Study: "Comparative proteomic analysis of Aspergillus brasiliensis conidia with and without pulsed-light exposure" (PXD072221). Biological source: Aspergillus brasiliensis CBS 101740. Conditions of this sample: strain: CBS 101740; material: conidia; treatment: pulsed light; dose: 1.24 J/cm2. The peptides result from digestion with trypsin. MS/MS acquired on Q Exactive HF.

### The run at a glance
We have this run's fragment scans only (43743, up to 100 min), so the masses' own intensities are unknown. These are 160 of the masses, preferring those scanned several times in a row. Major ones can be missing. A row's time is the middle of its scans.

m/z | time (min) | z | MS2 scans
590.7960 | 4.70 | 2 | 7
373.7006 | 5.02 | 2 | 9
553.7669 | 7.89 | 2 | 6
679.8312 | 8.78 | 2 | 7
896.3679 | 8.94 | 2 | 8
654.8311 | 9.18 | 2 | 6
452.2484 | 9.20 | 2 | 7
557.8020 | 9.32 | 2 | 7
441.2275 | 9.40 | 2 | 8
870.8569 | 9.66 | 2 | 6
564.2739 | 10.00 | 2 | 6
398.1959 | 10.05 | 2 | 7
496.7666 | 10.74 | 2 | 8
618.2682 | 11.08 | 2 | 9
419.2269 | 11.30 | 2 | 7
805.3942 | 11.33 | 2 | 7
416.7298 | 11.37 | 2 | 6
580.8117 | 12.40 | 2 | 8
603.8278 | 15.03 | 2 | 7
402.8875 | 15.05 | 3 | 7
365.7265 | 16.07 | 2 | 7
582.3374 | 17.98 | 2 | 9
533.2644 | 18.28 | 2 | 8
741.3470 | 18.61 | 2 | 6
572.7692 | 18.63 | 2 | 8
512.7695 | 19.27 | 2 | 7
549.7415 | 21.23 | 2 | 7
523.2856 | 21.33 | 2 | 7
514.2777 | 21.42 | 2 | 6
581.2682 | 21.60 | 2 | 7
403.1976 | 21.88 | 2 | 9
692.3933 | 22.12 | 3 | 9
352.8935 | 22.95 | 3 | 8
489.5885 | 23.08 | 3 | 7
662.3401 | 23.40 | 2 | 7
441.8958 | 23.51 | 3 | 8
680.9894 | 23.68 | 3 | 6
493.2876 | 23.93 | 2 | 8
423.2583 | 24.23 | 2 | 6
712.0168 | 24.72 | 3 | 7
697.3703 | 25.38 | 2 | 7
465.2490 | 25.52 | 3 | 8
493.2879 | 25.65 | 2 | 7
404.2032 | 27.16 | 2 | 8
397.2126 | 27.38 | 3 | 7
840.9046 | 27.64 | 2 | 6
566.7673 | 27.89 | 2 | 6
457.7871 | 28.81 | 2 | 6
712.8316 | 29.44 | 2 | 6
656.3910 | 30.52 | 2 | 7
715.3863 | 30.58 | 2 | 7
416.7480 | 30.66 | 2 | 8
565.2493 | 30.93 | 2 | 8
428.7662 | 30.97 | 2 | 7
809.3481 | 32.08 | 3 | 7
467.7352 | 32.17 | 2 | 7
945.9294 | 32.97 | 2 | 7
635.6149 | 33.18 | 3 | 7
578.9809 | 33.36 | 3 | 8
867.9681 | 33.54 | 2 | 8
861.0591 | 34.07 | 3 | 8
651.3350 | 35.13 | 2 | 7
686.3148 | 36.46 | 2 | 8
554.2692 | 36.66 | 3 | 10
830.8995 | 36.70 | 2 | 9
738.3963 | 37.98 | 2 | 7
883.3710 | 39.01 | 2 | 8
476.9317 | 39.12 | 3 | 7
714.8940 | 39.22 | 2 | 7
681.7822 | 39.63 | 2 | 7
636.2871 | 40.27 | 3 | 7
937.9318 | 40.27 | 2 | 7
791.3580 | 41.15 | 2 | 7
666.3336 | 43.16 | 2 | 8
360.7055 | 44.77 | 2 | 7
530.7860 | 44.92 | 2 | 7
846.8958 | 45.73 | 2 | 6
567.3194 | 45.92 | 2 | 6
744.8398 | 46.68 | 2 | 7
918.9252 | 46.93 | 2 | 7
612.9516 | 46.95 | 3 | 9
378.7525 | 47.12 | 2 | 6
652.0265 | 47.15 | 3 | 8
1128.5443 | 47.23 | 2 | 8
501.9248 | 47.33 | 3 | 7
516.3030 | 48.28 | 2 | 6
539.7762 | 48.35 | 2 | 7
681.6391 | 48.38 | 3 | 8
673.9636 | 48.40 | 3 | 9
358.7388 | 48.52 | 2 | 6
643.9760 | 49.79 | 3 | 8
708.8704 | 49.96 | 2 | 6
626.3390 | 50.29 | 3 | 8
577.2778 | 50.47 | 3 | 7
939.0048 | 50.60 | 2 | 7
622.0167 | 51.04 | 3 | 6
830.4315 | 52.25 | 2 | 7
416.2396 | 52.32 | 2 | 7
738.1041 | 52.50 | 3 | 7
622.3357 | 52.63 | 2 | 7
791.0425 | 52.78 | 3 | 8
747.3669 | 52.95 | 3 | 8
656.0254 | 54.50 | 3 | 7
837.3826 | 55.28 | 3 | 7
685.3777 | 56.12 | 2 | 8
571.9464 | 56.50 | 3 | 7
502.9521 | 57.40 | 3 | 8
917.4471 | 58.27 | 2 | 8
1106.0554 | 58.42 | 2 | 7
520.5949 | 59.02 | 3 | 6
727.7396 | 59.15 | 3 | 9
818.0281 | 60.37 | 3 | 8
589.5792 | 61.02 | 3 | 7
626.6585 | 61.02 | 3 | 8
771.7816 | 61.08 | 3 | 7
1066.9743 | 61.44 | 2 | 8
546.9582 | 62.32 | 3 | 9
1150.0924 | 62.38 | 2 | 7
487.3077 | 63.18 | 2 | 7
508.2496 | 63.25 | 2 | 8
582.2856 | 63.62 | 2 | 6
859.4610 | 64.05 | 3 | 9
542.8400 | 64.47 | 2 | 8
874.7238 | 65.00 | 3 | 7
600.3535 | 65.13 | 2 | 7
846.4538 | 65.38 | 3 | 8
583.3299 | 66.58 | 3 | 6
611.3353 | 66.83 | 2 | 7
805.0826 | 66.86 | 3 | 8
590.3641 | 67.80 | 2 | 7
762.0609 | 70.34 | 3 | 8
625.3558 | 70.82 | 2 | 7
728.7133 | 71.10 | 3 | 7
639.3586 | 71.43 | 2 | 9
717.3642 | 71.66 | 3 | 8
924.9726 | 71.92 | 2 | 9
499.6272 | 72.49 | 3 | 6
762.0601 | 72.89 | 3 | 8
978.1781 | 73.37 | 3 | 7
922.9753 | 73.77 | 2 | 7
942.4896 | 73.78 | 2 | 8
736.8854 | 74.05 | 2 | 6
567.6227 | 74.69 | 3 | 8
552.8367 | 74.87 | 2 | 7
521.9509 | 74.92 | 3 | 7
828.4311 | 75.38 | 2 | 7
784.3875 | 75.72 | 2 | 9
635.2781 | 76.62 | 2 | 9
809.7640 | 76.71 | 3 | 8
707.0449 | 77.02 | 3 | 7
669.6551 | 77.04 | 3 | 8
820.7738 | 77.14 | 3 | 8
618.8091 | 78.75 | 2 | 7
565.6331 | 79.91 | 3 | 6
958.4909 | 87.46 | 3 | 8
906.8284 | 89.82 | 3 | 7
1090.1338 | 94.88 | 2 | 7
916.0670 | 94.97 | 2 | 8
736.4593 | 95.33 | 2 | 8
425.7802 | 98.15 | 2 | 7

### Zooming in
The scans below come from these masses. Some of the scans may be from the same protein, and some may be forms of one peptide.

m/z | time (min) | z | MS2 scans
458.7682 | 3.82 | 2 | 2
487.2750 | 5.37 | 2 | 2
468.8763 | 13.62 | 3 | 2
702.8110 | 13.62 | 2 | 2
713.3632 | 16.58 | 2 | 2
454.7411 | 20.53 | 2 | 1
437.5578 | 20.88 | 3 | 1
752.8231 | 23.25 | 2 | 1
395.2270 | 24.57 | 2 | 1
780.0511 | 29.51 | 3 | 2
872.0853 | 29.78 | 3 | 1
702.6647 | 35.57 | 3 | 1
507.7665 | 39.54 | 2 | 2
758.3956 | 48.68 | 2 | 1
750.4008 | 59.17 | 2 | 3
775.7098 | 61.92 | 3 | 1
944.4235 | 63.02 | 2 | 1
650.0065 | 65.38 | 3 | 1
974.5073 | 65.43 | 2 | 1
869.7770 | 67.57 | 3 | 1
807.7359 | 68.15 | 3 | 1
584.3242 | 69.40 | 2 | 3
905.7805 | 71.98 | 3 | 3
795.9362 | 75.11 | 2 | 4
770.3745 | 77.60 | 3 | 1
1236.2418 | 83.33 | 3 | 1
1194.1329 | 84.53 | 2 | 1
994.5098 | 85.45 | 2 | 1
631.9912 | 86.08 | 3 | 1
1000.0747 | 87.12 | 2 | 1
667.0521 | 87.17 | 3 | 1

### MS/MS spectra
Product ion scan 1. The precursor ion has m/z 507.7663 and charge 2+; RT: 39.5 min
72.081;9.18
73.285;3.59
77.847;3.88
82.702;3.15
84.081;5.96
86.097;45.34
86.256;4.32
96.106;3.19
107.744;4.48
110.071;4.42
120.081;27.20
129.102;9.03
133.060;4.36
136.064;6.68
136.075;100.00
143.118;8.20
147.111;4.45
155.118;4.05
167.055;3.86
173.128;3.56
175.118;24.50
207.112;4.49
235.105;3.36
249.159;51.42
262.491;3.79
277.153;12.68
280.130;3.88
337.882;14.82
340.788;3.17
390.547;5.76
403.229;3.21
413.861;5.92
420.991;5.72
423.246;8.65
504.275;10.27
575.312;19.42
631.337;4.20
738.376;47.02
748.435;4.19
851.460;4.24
Labelled peaks: 86.097: L/I immonium, 136.075: Y immonium, 175.118: y1, 207.112: internal-YA-CO, 235.105: internal-YA, 249.159: a2, 277.153: b2, 403.229: y3, 504.275: y4, 575.312: y5, 738.376: y6, 851.460: y7
Candidates:
1) YLYATLDR (0.99)

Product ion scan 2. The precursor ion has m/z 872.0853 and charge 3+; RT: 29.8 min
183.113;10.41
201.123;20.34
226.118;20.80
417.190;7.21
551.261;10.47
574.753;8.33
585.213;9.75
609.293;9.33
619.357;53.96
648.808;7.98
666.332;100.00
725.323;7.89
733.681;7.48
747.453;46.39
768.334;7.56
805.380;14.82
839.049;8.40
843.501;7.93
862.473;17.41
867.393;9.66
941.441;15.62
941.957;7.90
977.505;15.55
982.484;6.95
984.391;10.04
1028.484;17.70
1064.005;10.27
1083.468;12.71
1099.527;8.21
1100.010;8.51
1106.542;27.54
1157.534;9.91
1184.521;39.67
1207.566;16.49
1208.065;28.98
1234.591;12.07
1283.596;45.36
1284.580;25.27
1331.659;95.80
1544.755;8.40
Labelled peaks: 183.113: b2-H2O, 201.123: b2, 226.118: internal-PQ, 417.190: b4, 585.213: internal-PQEDD, 609.293: y10-NH3 2+, 619.357: y5, 666.332: y11 2+, 747.453: y6, 805.380: y22 3+, 862.473: y7, 941.441: b10, 977.505: y8, 1028.484: y18 2+, 1064.005: y19 2+, 1099.527: y20 2+, 1106.542: y9, 1184.521: b12, 1207.566: y22 2+, 1208.065: y22 2+ isotope, 1234.591: y10, 1283.596: b13, 1331.659: y11, 1544.755: y13
Candidates:
1) VTTDAASSHAENVPQEDDKPFTVR (0.99)

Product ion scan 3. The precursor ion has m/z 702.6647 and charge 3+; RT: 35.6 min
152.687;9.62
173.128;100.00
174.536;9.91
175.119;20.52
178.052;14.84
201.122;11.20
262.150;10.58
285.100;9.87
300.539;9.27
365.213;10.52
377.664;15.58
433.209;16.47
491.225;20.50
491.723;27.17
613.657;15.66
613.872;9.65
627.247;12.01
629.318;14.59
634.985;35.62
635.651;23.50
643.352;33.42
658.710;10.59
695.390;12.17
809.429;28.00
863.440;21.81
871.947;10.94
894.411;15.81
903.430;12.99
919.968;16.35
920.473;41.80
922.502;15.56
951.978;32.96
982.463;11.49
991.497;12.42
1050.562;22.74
Labelled peaks: none made
Candidates: none found

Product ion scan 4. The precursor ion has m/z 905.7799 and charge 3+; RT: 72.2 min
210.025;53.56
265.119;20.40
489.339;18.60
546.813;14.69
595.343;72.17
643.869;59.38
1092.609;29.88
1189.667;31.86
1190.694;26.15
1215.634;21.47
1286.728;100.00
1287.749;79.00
Labelled peaks: 265.119: internal-TY, 489.339: y4, 546.813: y9 2+, 595.343: y10 2+, 643.869: y11 2+, 1092.609: y9, 1189.667: y10, 1286.728: y11
Candidates:
1) LSDESFETYEIDPPPYTLEITKK (0.60)

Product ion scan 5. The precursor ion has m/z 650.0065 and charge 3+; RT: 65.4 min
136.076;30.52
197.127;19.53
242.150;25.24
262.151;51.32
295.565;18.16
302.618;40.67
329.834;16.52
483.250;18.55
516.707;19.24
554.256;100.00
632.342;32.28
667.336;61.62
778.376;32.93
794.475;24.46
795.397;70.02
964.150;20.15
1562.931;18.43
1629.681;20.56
Labelled peaks: 136.076: Y immonium, 197.127: b2, 242.150: internal-LQ, 262.151: y2, 483.250: y8 2+, 554.256: y4, 667.336: y5, 778.376: y6-NH3, 795.397: y6
Candidates:
1) VPVLQDTETGIQIYESR (0.90)

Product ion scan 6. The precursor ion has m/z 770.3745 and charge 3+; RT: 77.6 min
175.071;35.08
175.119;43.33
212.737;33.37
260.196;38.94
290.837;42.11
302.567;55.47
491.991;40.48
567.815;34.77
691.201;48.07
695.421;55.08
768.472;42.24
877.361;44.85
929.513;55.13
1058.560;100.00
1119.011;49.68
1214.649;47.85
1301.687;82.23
Labelled peaks: 175.071: b2, 260.196: y2, 695.421: y6, 929.513: y8, 1058.560: y9, 1214.649: y11, 1301.687: y12
Candidates:
1) SSGSGTMSDVVSGVEYAVQAHIK (0.90)

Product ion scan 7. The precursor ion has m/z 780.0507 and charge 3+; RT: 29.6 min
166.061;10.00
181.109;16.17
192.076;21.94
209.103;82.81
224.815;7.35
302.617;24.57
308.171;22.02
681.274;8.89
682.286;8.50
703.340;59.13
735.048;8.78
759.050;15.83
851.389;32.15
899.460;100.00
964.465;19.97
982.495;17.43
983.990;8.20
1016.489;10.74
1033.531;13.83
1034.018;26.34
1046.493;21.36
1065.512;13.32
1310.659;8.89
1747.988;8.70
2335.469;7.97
Labelled peaks: 181.109: a2, 209.103: b2, 308.171: b3, 681.274: b6, 703.340: y6, 851.389: b8, 899.460: y8, 964.465: b9, 982.495: y9-CH4SO, 1046.493: y9, 1065.512: y19 2+
Candidates:
1) AHVDEEVAIAEKM[Oxidation]PVPENTSR (0.90)

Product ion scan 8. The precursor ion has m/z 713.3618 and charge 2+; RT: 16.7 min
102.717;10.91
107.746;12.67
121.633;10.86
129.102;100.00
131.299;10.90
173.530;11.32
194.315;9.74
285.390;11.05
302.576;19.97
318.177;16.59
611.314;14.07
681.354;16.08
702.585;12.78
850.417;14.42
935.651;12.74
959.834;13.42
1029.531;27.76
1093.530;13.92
Labelled peaks: 129.102: y1-H2O, 318.177: y4, 611.314: y13 2+, 850.417: y9, 1029.531: y12-CH4SO, 1093.530: y12
Candidates:
1) GFKGSVANM[Oxidation]SLGGGK (0.90)

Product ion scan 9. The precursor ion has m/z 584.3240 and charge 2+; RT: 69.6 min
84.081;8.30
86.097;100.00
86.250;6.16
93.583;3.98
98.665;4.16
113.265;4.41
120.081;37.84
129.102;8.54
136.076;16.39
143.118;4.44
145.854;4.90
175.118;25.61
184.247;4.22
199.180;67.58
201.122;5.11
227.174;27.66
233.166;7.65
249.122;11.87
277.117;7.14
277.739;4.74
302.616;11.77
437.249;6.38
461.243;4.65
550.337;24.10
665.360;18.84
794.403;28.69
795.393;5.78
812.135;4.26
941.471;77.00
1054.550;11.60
Labelled peaks: 86.097: L/I immonium, 120.081: F immonium, 136.076: Y immonium, 175.118: y1, 199.180: a2, 227.174: b2, 249.122: internal-FE-CO, 277.117: internal-FE, 437.249: y3, 550.337: y4, 665.360: y5, 794.403: y6, 941.471: y7, 1054.550: y8
Candidates:
1) ILFEDIYVR (0.99)

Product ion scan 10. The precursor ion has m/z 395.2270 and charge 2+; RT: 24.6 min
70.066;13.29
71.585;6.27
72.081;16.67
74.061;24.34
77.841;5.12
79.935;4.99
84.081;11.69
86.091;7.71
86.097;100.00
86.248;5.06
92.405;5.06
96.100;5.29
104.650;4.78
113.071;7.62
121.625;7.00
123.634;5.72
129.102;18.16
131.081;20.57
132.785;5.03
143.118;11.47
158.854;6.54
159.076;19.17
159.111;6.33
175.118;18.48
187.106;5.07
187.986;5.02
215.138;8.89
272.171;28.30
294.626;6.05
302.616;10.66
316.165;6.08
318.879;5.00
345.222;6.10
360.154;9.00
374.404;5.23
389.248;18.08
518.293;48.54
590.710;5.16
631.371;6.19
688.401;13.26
Labelled peaks: 74.061: a1, 86.097: L/I immonium, 131.081: a2, 159.076: b2, 175.118: y1, 215.138: internal-LT, 389.248: y3, 518.293: y4, 631.371: y5, 688.401: y6
Candidates:
1) TGIELTR (0.98)

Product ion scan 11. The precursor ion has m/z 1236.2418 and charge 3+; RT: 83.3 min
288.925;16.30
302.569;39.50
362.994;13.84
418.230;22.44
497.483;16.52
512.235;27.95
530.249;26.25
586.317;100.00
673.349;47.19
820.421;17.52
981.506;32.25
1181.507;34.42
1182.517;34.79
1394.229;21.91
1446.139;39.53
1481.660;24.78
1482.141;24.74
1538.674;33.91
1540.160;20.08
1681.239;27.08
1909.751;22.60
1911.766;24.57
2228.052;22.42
Labelled peaks: 418.230: y4, 512.235: b5-H2O, 530.249: b5, 586.317: y6, 673.349: y7, 1181.507: y11, 1182.517: y23 2+
Candidates:
1) TLEDAVNAGVEAGLHFAVAAGNDNADAC[Carbamidomethyl]NYSPAAAEK via the M+3 peak (0.20)
2) TLEDAVNAGVEAGLHFAVAAGN[Deamidated]DNADAC[Carbamidomethyl]NYSPAAAEK via the M+2 peak (0.15)
3) TLEDAVNAGVEAGLHFAVAAGNDN[Deamidated]ADAC[Carbamidomethyl]NYSPAAAEK via the M+2 peak (0.15)
4) TLEDAVNAGVEAGLHFAVAAGNDNADAC[Carbamidomethyl]N[Deamidated]YSPAAAEK via the M+2 peak (0.10)

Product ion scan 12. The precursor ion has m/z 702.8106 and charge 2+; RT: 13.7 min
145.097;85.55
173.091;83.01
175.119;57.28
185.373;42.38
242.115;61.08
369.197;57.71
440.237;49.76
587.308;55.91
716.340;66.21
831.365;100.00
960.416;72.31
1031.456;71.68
Labelled peaks: 145.097: a2, 173.091: b2, 175.119: y1, 242.115: b3-H2O, 369.197: y3, 440.237: y4, 587.308: y5, 716.340: y6, 831.365: y7, 960.416: y8, 1031.456: y9
Candidates:
1) ATSNAEDEFAHGR (0.99)

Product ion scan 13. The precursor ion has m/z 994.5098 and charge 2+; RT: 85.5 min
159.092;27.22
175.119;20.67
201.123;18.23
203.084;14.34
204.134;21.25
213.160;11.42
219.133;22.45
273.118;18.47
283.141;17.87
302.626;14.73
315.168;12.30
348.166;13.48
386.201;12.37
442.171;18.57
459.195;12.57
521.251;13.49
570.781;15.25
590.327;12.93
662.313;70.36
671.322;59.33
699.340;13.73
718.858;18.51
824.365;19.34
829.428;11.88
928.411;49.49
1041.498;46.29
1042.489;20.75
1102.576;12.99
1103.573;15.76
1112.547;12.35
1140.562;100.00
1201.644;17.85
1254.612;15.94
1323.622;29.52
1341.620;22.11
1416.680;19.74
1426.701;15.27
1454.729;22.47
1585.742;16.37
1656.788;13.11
Labelled peaks: 201.123: y2-H2O, 203.084: internal-MA, 213.160: internal-IV, 219.133: y2, 315.168: internal-NSI, 521.251: b9 2+, 570.781: b10 2+, 662.313: b12-H2O 2+, 671.322: b12 2+, 699.340: b6, 718.858: b13-H2O 2+, 928.411: b8, 1041.498: b9, 1140.562: b10, 1254.612: b11, 1323.622: b12-H2O, 1341.620: b12, 1454.729: b13, 1585.742: b14, 1656.788: b15
Candidates:
1) ALRENDNDIVNSIMALSI (0.99)

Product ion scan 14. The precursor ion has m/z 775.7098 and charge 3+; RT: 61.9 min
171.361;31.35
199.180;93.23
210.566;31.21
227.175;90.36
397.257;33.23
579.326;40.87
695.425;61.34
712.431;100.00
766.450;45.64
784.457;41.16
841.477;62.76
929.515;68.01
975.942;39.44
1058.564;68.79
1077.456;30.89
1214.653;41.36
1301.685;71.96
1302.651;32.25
Against scan 6, this peptide measures about 16.01 Da heavier. Shared peaks include scan 6's y6, y8, y9, y11 and y12.
Labelled peaks: 397.257: y3, 579.326: y10 2+, 695.425: y6, 766.450: y7, 929.515: y8, 1058.564: y9, 1214.653: y11, 1301.685: y12
Candidates:
1) SSGSGTM[Oxidation]SDVVSGVEYAVQAHIK (0.90)

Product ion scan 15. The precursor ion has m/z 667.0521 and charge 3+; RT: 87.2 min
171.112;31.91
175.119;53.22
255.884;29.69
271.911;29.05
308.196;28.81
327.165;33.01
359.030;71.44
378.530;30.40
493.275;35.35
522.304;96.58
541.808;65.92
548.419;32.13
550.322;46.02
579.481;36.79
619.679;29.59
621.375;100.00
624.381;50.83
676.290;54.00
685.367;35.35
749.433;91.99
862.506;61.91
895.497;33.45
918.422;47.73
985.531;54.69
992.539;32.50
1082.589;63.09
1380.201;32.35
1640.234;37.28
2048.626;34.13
Labelled peaks: 171.112: b2, 175.119: y1, 308.196: internal-PPL, 522.304: y4, 550.322: internal-PPLLE, 621.375: y5, 685.367: b7, 749.433: y6, 862.506: y7, 895.497: b9
Candidates:
1) VAFGNVPPLLEIQVSFLR (0.90)

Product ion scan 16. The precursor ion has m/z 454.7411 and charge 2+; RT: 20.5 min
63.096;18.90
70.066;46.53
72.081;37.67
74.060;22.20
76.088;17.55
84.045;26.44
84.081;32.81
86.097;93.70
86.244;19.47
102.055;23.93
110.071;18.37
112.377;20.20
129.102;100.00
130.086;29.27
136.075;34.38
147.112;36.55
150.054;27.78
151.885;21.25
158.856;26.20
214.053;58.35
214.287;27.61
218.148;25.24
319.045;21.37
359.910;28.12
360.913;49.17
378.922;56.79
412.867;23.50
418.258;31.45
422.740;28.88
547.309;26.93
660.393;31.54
Labelled peaks: 74.060: a1, 84.045: E-H2O immonium, 84.081: K-NH3 immonium, 86.097: L/I immonium, 102.055: E immonium, 129.102: y1-H2O, 130.086: y1-NH3, 147.112: y1, 218.148: y2, 418.258: y4, 422.740: parent-CH4SO 2+, 547.309: y5, 660.393: y6
Candidates:
1) TM[Oxidation]IESLAK (0.99)

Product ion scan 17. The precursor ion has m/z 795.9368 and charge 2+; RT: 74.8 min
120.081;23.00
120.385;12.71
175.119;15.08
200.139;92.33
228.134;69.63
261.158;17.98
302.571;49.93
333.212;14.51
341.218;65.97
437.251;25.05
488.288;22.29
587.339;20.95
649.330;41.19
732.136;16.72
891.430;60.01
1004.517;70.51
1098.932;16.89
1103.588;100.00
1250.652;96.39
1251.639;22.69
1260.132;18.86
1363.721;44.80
Labelled peaks: 120.081: F immonium, 175.119: y1, 200.139: a2, 228.134: b2, 261.158: internal-LF, 341.218: b3, 437.251: y3, 488.288: b4, 649.330: y5, 891.430: y7, 1004.517: y8, 1103.588: y9, 1250.652: y10
Candidates:
1) NILFVINQPDVYR (0.99)

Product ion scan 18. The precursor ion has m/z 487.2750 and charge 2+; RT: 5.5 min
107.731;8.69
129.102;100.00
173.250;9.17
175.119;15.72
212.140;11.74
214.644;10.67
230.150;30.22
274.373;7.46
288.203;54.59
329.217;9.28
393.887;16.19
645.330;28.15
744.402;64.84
Labelled peaks: 175.119: y1, 212.140: b2-H2O, 230.150: b2, 288.203: y2, 329.217: b3, 645.330: y5, 744.402: y6
Candidates:
1) TKVQNDLR (0.99)

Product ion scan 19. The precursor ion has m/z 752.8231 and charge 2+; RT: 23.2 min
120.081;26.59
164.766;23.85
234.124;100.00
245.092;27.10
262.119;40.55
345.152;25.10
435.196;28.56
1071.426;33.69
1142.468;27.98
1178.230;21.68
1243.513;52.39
Labelled peaks: 120.081: F immonium, 234.124: a2, 245.092: b2-NH3, 262.119: b2, 345.152: b3-H2O, 435.196: y3, 1071.426: y8, 1142.468: y9, 1243.513: y10
Candidates:
1) NFTASEQEYC[Carbamidomethyl]QK (0.90)

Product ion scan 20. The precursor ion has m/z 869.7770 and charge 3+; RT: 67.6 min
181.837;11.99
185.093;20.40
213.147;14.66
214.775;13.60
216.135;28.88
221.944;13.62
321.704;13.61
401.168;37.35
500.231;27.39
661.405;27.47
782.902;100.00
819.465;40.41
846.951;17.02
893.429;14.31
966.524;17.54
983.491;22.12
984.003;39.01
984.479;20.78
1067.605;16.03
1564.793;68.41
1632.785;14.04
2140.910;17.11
Labelled peaks: 185.093: internal-PS, 216.135: internal-SK, 401.168: internal-PSTD, 500.231: internal-PSTDV, 661.405: y5, 782.902: y14 2+, 819.465: y7, 846.951: y15 2+, 966.524: y8, 983.491: y17 2+, 1067.605: y9, 1564.793: y14
Candidates:
1) AAPSTDVWSKPPSTDTFSAPILYR (0.90)

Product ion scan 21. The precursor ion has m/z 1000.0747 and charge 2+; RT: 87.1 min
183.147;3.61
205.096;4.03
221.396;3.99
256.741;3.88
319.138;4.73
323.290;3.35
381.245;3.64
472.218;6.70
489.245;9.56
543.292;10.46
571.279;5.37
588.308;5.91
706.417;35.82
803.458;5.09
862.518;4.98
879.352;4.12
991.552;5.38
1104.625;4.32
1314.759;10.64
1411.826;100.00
Labelled peaks: 205.096: internal-FG, 319.138: internal-FGN, 472.218: b5-NH3, 489.245: b5, 571.279: b6-NH3, 588.308: b6, 706.417: y12 2+, 862.518: y7, 991.552: y8, 1104.625: y9, 1314.759: y11, 1411.826: y12
Candidates:
1) VAFGNVPPLLEIQVSFLR (0.90)

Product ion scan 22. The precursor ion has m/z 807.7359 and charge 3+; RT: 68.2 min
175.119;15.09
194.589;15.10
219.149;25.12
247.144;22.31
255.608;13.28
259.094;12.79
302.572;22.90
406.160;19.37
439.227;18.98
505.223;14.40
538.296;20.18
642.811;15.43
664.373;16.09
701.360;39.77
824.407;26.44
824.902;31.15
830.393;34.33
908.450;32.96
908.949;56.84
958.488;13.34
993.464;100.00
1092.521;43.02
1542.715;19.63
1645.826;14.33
Labelled peaks: 175.119: y1, 439.227: y3, 538.296: y4, 701.360: y5, 830.393: y6, 993.464: y7, 1092.521: y8
Candidates:
1) YGKDWAVAGNGPLVYEYVTYR (0.90)

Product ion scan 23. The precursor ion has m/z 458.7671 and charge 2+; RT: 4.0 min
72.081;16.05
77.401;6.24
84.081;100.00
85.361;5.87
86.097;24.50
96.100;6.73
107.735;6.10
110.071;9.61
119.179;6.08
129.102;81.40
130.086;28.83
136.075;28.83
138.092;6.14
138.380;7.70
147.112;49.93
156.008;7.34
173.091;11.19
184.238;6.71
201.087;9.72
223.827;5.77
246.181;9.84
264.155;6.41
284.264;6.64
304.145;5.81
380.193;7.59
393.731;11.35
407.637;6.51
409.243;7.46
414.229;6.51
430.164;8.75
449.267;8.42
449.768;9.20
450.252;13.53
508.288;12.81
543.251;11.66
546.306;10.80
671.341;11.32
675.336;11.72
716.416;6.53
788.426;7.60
Labelled peaks: 72.081: V immonium, 84.081: K-NH3 immonium, 86.097: L/I immonium, 110.071: H immonium, 129.102: y1-H2O, 130.086: y1-NH3, 136.075: Y immonium, 147.112: y1, 246.181: y2, 380.193: internal-LEH, 409.243: y3, 449.768: parent-H2O 2+, 450.252: parent-NH3 2+, 508.288: b4, 543.251: internal-LEHY, 546.306: y4, 671.341: b5, 675.336: y5, 788.426: y6
Candidates:
1) KLEHYVK (0.99)

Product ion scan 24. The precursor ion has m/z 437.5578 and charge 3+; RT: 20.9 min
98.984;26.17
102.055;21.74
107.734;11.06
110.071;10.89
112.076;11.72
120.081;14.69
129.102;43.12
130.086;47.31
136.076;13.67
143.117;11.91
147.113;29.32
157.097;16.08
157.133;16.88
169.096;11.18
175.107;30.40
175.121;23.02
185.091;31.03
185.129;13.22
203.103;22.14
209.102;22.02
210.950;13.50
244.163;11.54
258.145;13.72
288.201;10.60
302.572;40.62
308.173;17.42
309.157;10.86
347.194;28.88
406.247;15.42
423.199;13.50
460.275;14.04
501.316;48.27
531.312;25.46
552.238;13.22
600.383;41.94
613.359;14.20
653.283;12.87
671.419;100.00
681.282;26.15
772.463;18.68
Relative to scan 7, the neutral mass is about 1027.48 Da lighter. The peaks in common include that scan's b2, b3 and b6.
Labelled peaks: 102.055: E immonium, 110.071: H immonium, 129.102: y1-H2O, 130.086: y1-NH3, 147.113: y1, 209.102: b2, 258.145: y2-H2O, 308.173: b3, 347.194: y3, 423.199: b4, 460.275: y4, 531.312: y5, 552.238: b5, 613.359: y6-NH3, 653.283: a6, 681.282: b6
Candidates:
1) AHVDEEVAIAEK (0.99)

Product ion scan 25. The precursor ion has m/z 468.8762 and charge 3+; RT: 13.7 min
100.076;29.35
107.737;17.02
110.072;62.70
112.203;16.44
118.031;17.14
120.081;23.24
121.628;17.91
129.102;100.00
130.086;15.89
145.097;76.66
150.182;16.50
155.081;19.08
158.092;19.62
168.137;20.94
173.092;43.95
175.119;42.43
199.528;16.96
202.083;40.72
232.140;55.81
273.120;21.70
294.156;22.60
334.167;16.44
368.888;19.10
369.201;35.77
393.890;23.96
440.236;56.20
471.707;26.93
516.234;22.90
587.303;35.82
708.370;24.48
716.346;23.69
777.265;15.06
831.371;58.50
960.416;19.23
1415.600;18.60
The same neutral mass as scan 12, at another charge and at about the same time. Recurring here: that scan's b2, y1, y3, y4, y5, y6, y7 and y8.
Labelled peaks: 110.072: H immonium, 120.081: F immonium, 145.097: a2, 155.081: b2-H2O, 158.092: y1-NH3, 173.092: b2, 175.119: y1, 202.083: internal-SN, 232.140: y2, 273.120: internal-SNA, 294.156: y5 2+, 369.201: y3, 440.236: y4, 471.707: y8-H2O 2+, 516.234: y9 2+, 587.303: y5, 716.346: y6, 831.371: y7, 960.416: y8
Candidates:
1) ATSNAEDEFAHGR (0.99)

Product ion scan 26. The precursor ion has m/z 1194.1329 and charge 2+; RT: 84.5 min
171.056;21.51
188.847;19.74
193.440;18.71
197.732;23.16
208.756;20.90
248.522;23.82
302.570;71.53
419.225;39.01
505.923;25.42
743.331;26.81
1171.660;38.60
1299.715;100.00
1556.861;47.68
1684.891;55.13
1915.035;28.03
Labelled peaks: 419.225: y5, 743.331: b8-NH3, 1171.660: y12, 1299.715: y14, 1556.861: y17, 1684.891: y19
Candidates:
1) NVLM[Oxidation]TGAGAGSIGAEVLQGLISGGAK (0.60)

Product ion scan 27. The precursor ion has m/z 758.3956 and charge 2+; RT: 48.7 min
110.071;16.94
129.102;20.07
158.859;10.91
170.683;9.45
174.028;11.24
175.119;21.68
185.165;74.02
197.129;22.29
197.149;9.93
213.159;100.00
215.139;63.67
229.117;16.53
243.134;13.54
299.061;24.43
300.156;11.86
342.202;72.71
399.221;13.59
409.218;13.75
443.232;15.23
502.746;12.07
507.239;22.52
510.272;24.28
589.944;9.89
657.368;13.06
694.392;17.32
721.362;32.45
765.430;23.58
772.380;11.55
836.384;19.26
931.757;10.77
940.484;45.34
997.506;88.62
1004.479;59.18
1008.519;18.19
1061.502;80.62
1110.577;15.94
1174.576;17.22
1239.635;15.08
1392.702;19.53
Labelled peaks: 175.119: y1, 185.165: a2, 197.129: internal-TL-H2O, 213.159: b2, 215.139: internal-TL, 229.117: internal-VE, 243.134: internal-EI, 300.156: internal-EIG, 342.202: b3, 399.221: internal-VEIG, 443.232: y5-CH4SO, 502.746: y10 2+, 507.239: y5, 657.368: y7-CH4SO, 721.362: y7, 836.384: y8, 940.484: y10-CH4SO, 997.506: y11-CH4SO, 1004.479: y10, 1061.502: y11, 1174.576: y12, 1239.635: y13-CH4SO
Candidates:
1) IVEIGPADTLGGM[Oxidation]AR (0.99)

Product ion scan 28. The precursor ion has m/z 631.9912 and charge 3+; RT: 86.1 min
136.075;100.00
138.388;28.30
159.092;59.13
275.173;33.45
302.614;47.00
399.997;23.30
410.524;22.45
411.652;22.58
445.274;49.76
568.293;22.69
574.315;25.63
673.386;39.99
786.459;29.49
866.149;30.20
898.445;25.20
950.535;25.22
Labelled peaks: 136.075: Y immonium, 159.092: W immonium, 275.173: y2, 445.274: y4, 574.315: y5, 673.386: y6, 786.459: y7
Candidates:
1) ESDNSLWIYLVEGIQK (0.90)

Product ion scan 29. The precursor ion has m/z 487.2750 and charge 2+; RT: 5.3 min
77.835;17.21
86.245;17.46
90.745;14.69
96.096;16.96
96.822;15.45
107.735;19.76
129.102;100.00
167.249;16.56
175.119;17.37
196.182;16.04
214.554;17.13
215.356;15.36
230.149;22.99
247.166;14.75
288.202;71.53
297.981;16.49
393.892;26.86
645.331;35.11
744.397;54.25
Same precursor as scan 18 and at about the same time. Recurring here: scan 18's b2, y1, y2, y5 and y6.
Labelled peaks: 175.119: y1, 230.149: b2, 288.202: y2, 645.331: y5, 744.397: y6
Candidates:
1) TKVQNDLR (0.99)

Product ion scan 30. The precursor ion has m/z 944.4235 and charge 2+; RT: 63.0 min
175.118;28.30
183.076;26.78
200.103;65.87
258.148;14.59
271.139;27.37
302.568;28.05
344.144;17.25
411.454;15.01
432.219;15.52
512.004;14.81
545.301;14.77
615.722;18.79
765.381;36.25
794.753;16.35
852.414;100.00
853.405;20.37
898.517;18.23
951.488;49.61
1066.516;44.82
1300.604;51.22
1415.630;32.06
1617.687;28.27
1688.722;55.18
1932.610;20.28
Labelled peaks: 175.118: y1, 183.076: b2-NH3, 200.103: b2, 271.139: b3, 432.219: y3, 545.301: y4, 765.381: y6, 852.414: y7, 951.488: y8, 1066.516: y9, 1300.604: y11, 1415.630: y12, 1617.687: y14, 1688.722: y15
Candidates:
1) AQASDDSFDVSGYLQER (0.99)

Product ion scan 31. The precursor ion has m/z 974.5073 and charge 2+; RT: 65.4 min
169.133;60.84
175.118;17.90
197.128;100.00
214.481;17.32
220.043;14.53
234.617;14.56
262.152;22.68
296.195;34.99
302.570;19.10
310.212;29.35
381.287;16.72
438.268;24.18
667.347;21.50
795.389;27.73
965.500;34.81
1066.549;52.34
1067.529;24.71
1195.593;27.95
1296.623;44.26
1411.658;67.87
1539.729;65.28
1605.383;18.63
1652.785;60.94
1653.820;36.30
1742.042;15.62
Same neutral mass as scan 5, at another charge and at about the same time. Shared peaks include that scan's b2, y2, y5 and y6.
Labelled peaks: 169.133: a2, 175.118: y1, 197.128: b2, 262.152: y2, 296.195: b3, 310.212: internal-PVL, 438.268: internal-PVLQ, 667.347: y5, 795.389: y6, 965.500: y8, 1066.549: y9, 1195.593: y10, 1296.623: y11, 1411.658: y12, 1539.729: y13, 1652.785: y14
Candidates:
1) VPVLQDTETGIQIYESR (0.99)

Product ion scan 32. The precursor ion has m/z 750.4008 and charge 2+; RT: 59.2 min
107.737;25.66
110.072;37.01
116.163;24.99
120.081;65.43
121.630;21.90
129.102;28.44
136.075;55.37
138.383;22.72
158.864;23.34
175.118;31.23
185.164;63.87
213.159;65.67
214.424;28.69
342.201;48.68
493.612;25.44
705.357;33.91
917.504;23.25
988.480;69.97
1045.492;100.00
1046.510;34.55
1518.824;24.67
Against scan 27, this peptide measures about 15.99 Da lighter. The peaks in common include that scan's b2, b3 and y1. Moved by the same mass: scan 27's y7 to 705.357, y10 to 988.480, y11 to 1045.492.
Labelled peaks: 175.118: y1, 185.164: a2, 213.159: b2, 342.201: b3, 705.357: y7, 988.480: y10, 1045.492: y11
Candidates:
1) IVEIGPADTLGGMAR (0.90)

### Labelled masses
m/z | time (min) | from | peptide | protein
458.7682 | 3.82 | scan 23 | KLEHYVK | Fatty acid synthase subunit alpha (A0A1L9UUG5)
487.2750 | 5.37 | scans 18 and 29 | TKVQNDLR | Fatty acid synthase subunit alpha (A0A1L9UUG5)
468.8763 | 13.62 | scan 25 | ATSNAEDEFAHGR | Fatty acid synthase subunit alpha (A0A1L9UUG5)
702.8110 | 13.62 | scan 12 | ATSNAEDEFAHGR | Fatty acid synthase subunit alpha (A0A1L9UUG5)
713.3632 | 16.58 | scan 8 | GFKGSVANM[Oxidation]SLGGGK | Peptidase S8/S53 domain-containing protein (A0A1L9ULD7)
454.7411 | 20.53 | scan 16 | TM[Oxidation]IESLAK | Fatty acid synthase subunit alpha (A0A1L9UUG5)
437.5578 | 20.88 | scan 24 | AHVDEEVAIAEK | Pyruvate dehydrogenase E1 component subunit alpha (A0A1L9UMV6)
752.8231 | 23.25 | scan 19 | NFTASEQEYC[Carbamidomethyl]QK | Fatty acid synthase subunit alpha (A0A1L9UUG5)
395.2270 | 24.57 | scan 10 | TGIELTR | Beta-xylosidase C-terminal Concanavalin A-like domain-containing protein (A0A1L9UUQ8)
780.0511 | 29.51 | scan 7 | AHVDEEVAIAEKM[Oxidation]PVPENTSR | Pyruvate dehydrogenase E1 component subunit alpha (A0A1L9UMV6)
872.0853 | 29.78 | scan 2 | VTTDAASSHAENVPQEDDKPFTVR | Pyruvate dehydrogenase E1 component subunit alpha (A0A1L9UMV6)
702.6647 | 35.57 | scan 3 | unknown | -
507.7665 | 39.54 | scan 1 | YLYATLDR | Fatty acid synthase subunit alpha (A0A1L9UUG5)
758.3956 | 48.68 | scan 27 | IVEIGPADTLGGM[Oxidation]AR | Fatty acid synthase subunit alpha (A0A1L9UUG5)
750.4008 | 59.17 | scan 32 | IVEIGPADTLGGMAR | Fatty acid synthase subunit alpha (A0A1L9UUG5)
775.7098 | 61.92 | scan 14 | SSGSGTM[Oxidation]SDVVSGVEYAVQAHIK | Peptidase S8/S53 domain-containing protein (A0A1L9ULD7)
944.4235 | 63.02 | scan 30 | AQASDDSFDVSGYLQER | Fatty acid synthase subunit alpha (A0A1L9UUG5)
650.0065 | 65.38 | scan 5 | VPVLQDTETGIQIYESR | GST N-terminal domain-containing protein (A0A1L9U2M5)
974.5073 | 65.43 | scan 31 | VPVLQDTETGIQIYESR | GST N-terminal domain-containing protein (A0A1L9U2M5)
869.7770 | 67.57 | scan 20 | AAPSTDVWSKPPSTDTFSAPILYR | Beta-xylosidase C-terminal Concanavalin A-like domain-containing protein (A0A1L9UUQ8)
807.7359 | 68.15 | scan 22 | YGKDWAVAGNGPLVYEYVTYR | Pyruvate dehydrogenase E1 component subunit alpha (A0A1L9UMV6)
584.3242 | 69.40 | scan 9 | ILFEDIYVR | Pyruvate dehydrogenase E1 component subunit alpha (A0A1L9UMV6)
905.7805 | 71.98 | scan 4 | LSDESFETYEIDPPPYTLEITKK (uncertain) | Pyruvate dehydrogenase E1 component subunit alpha (A0A1L9UMV6), if the peptide is right
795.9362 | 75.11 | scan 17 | NILFVINQPDVYR | Nascent polypeptide-associated complex subunit alpha (A0A1L9UBL5)
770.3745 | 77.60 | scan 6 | SSGSGTMSDVVSGVEYAVQAHIK | Peptidase S8/S53 domain-containing protein (A0A1L9ULD7)
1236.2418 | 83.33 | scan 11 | TLEDAVNAGVEAGLHFAVAAGNDNADAC[Carbamidomethyl]NYSPAAAEK via the M+3 peak (only a guess) | Peptidase S8/S53 domain-containing protein (A0A1L9ULD7), if the peptide is right
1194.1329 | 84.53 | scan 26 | NVLM[Oxidation]TGAGAGSIGAEVLQGLISGGAK (uncertain) | Fatty acid synthase subunit alpha (A0A1L9UUG5), if the peptide is right
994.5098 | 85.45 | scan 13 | ALRENDNDIVNSIMALSI | Nascent polypeptide-associated complex subunit alpha (A0A1L9UBL5)
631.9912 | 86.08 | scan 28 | ESDNSLWIYLVEGIQK | Beta-xylosidase C-terminal Concanavalin A-like domain-containing protein (A0A1L9UUQ8)
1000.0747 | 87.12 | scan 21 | VAFGNVPPLLEIQVSFLR | FAD/NAD(P)-binding domain-containing protein (A0A1L9U6X5)
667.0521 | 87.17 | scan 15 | VAFGNVPPLLEIQVSFLR | FAD/NAD(P)-binding domain-containing protein (A0A1L9U6X5)

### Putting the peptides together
- Scans 1, 12, 16, 18, 19, 23, 25, 27, 29, 30 and 32: 8 peptides of Fatty acid synthase subunit alpha (ASPBRDRAFT_205359, A0A1L9UUG5). These scans cover residues 44-58, 517-523, 538-545, 1323-1335, 1452-1468, 1639-1646, 1729-1736 and 1766-1777 of its 1862 residues. Scan 26 may belong here too.
- Scans 2, 7, 9, 22 and 24: 5 peptides of Pyruvate dehydrogenase E1 component subunit alpha (ASPBRDRAFT_54744, A0A1L9UMV6). These scans cover residues 26-49, 281-301 and 357-386 of its 404 residues. Scan 4 may belong here too.
- Scans 6, 8 and 14: 2 peptides of Peptidase S8/S53 domain-containing protein (ASPBRDRAFT_54314, A0A1L9ULD7). These scans cover residues 242-264 and 276-290 of its 538 residues. Scan 11 may belong here too.
- Scans 10, 20 and 28: 3 peptides of Beta-xylosidase C-terminal Concanavalin A-like domain-containing protein (ASPBRDRAFT_51220, A0A1L9UUQ8). These scans cover residues 27-50, 93-99 and 134-149 of its 196 residues.
- Scans 13 and 17: 2 peptides of Nascent polypeptide-associated complex subunit alpha (ASPBRDRAFT_46374, A0A1L9UBL5). These scans cover residues 77-89 and 185-202 of its 202 residues.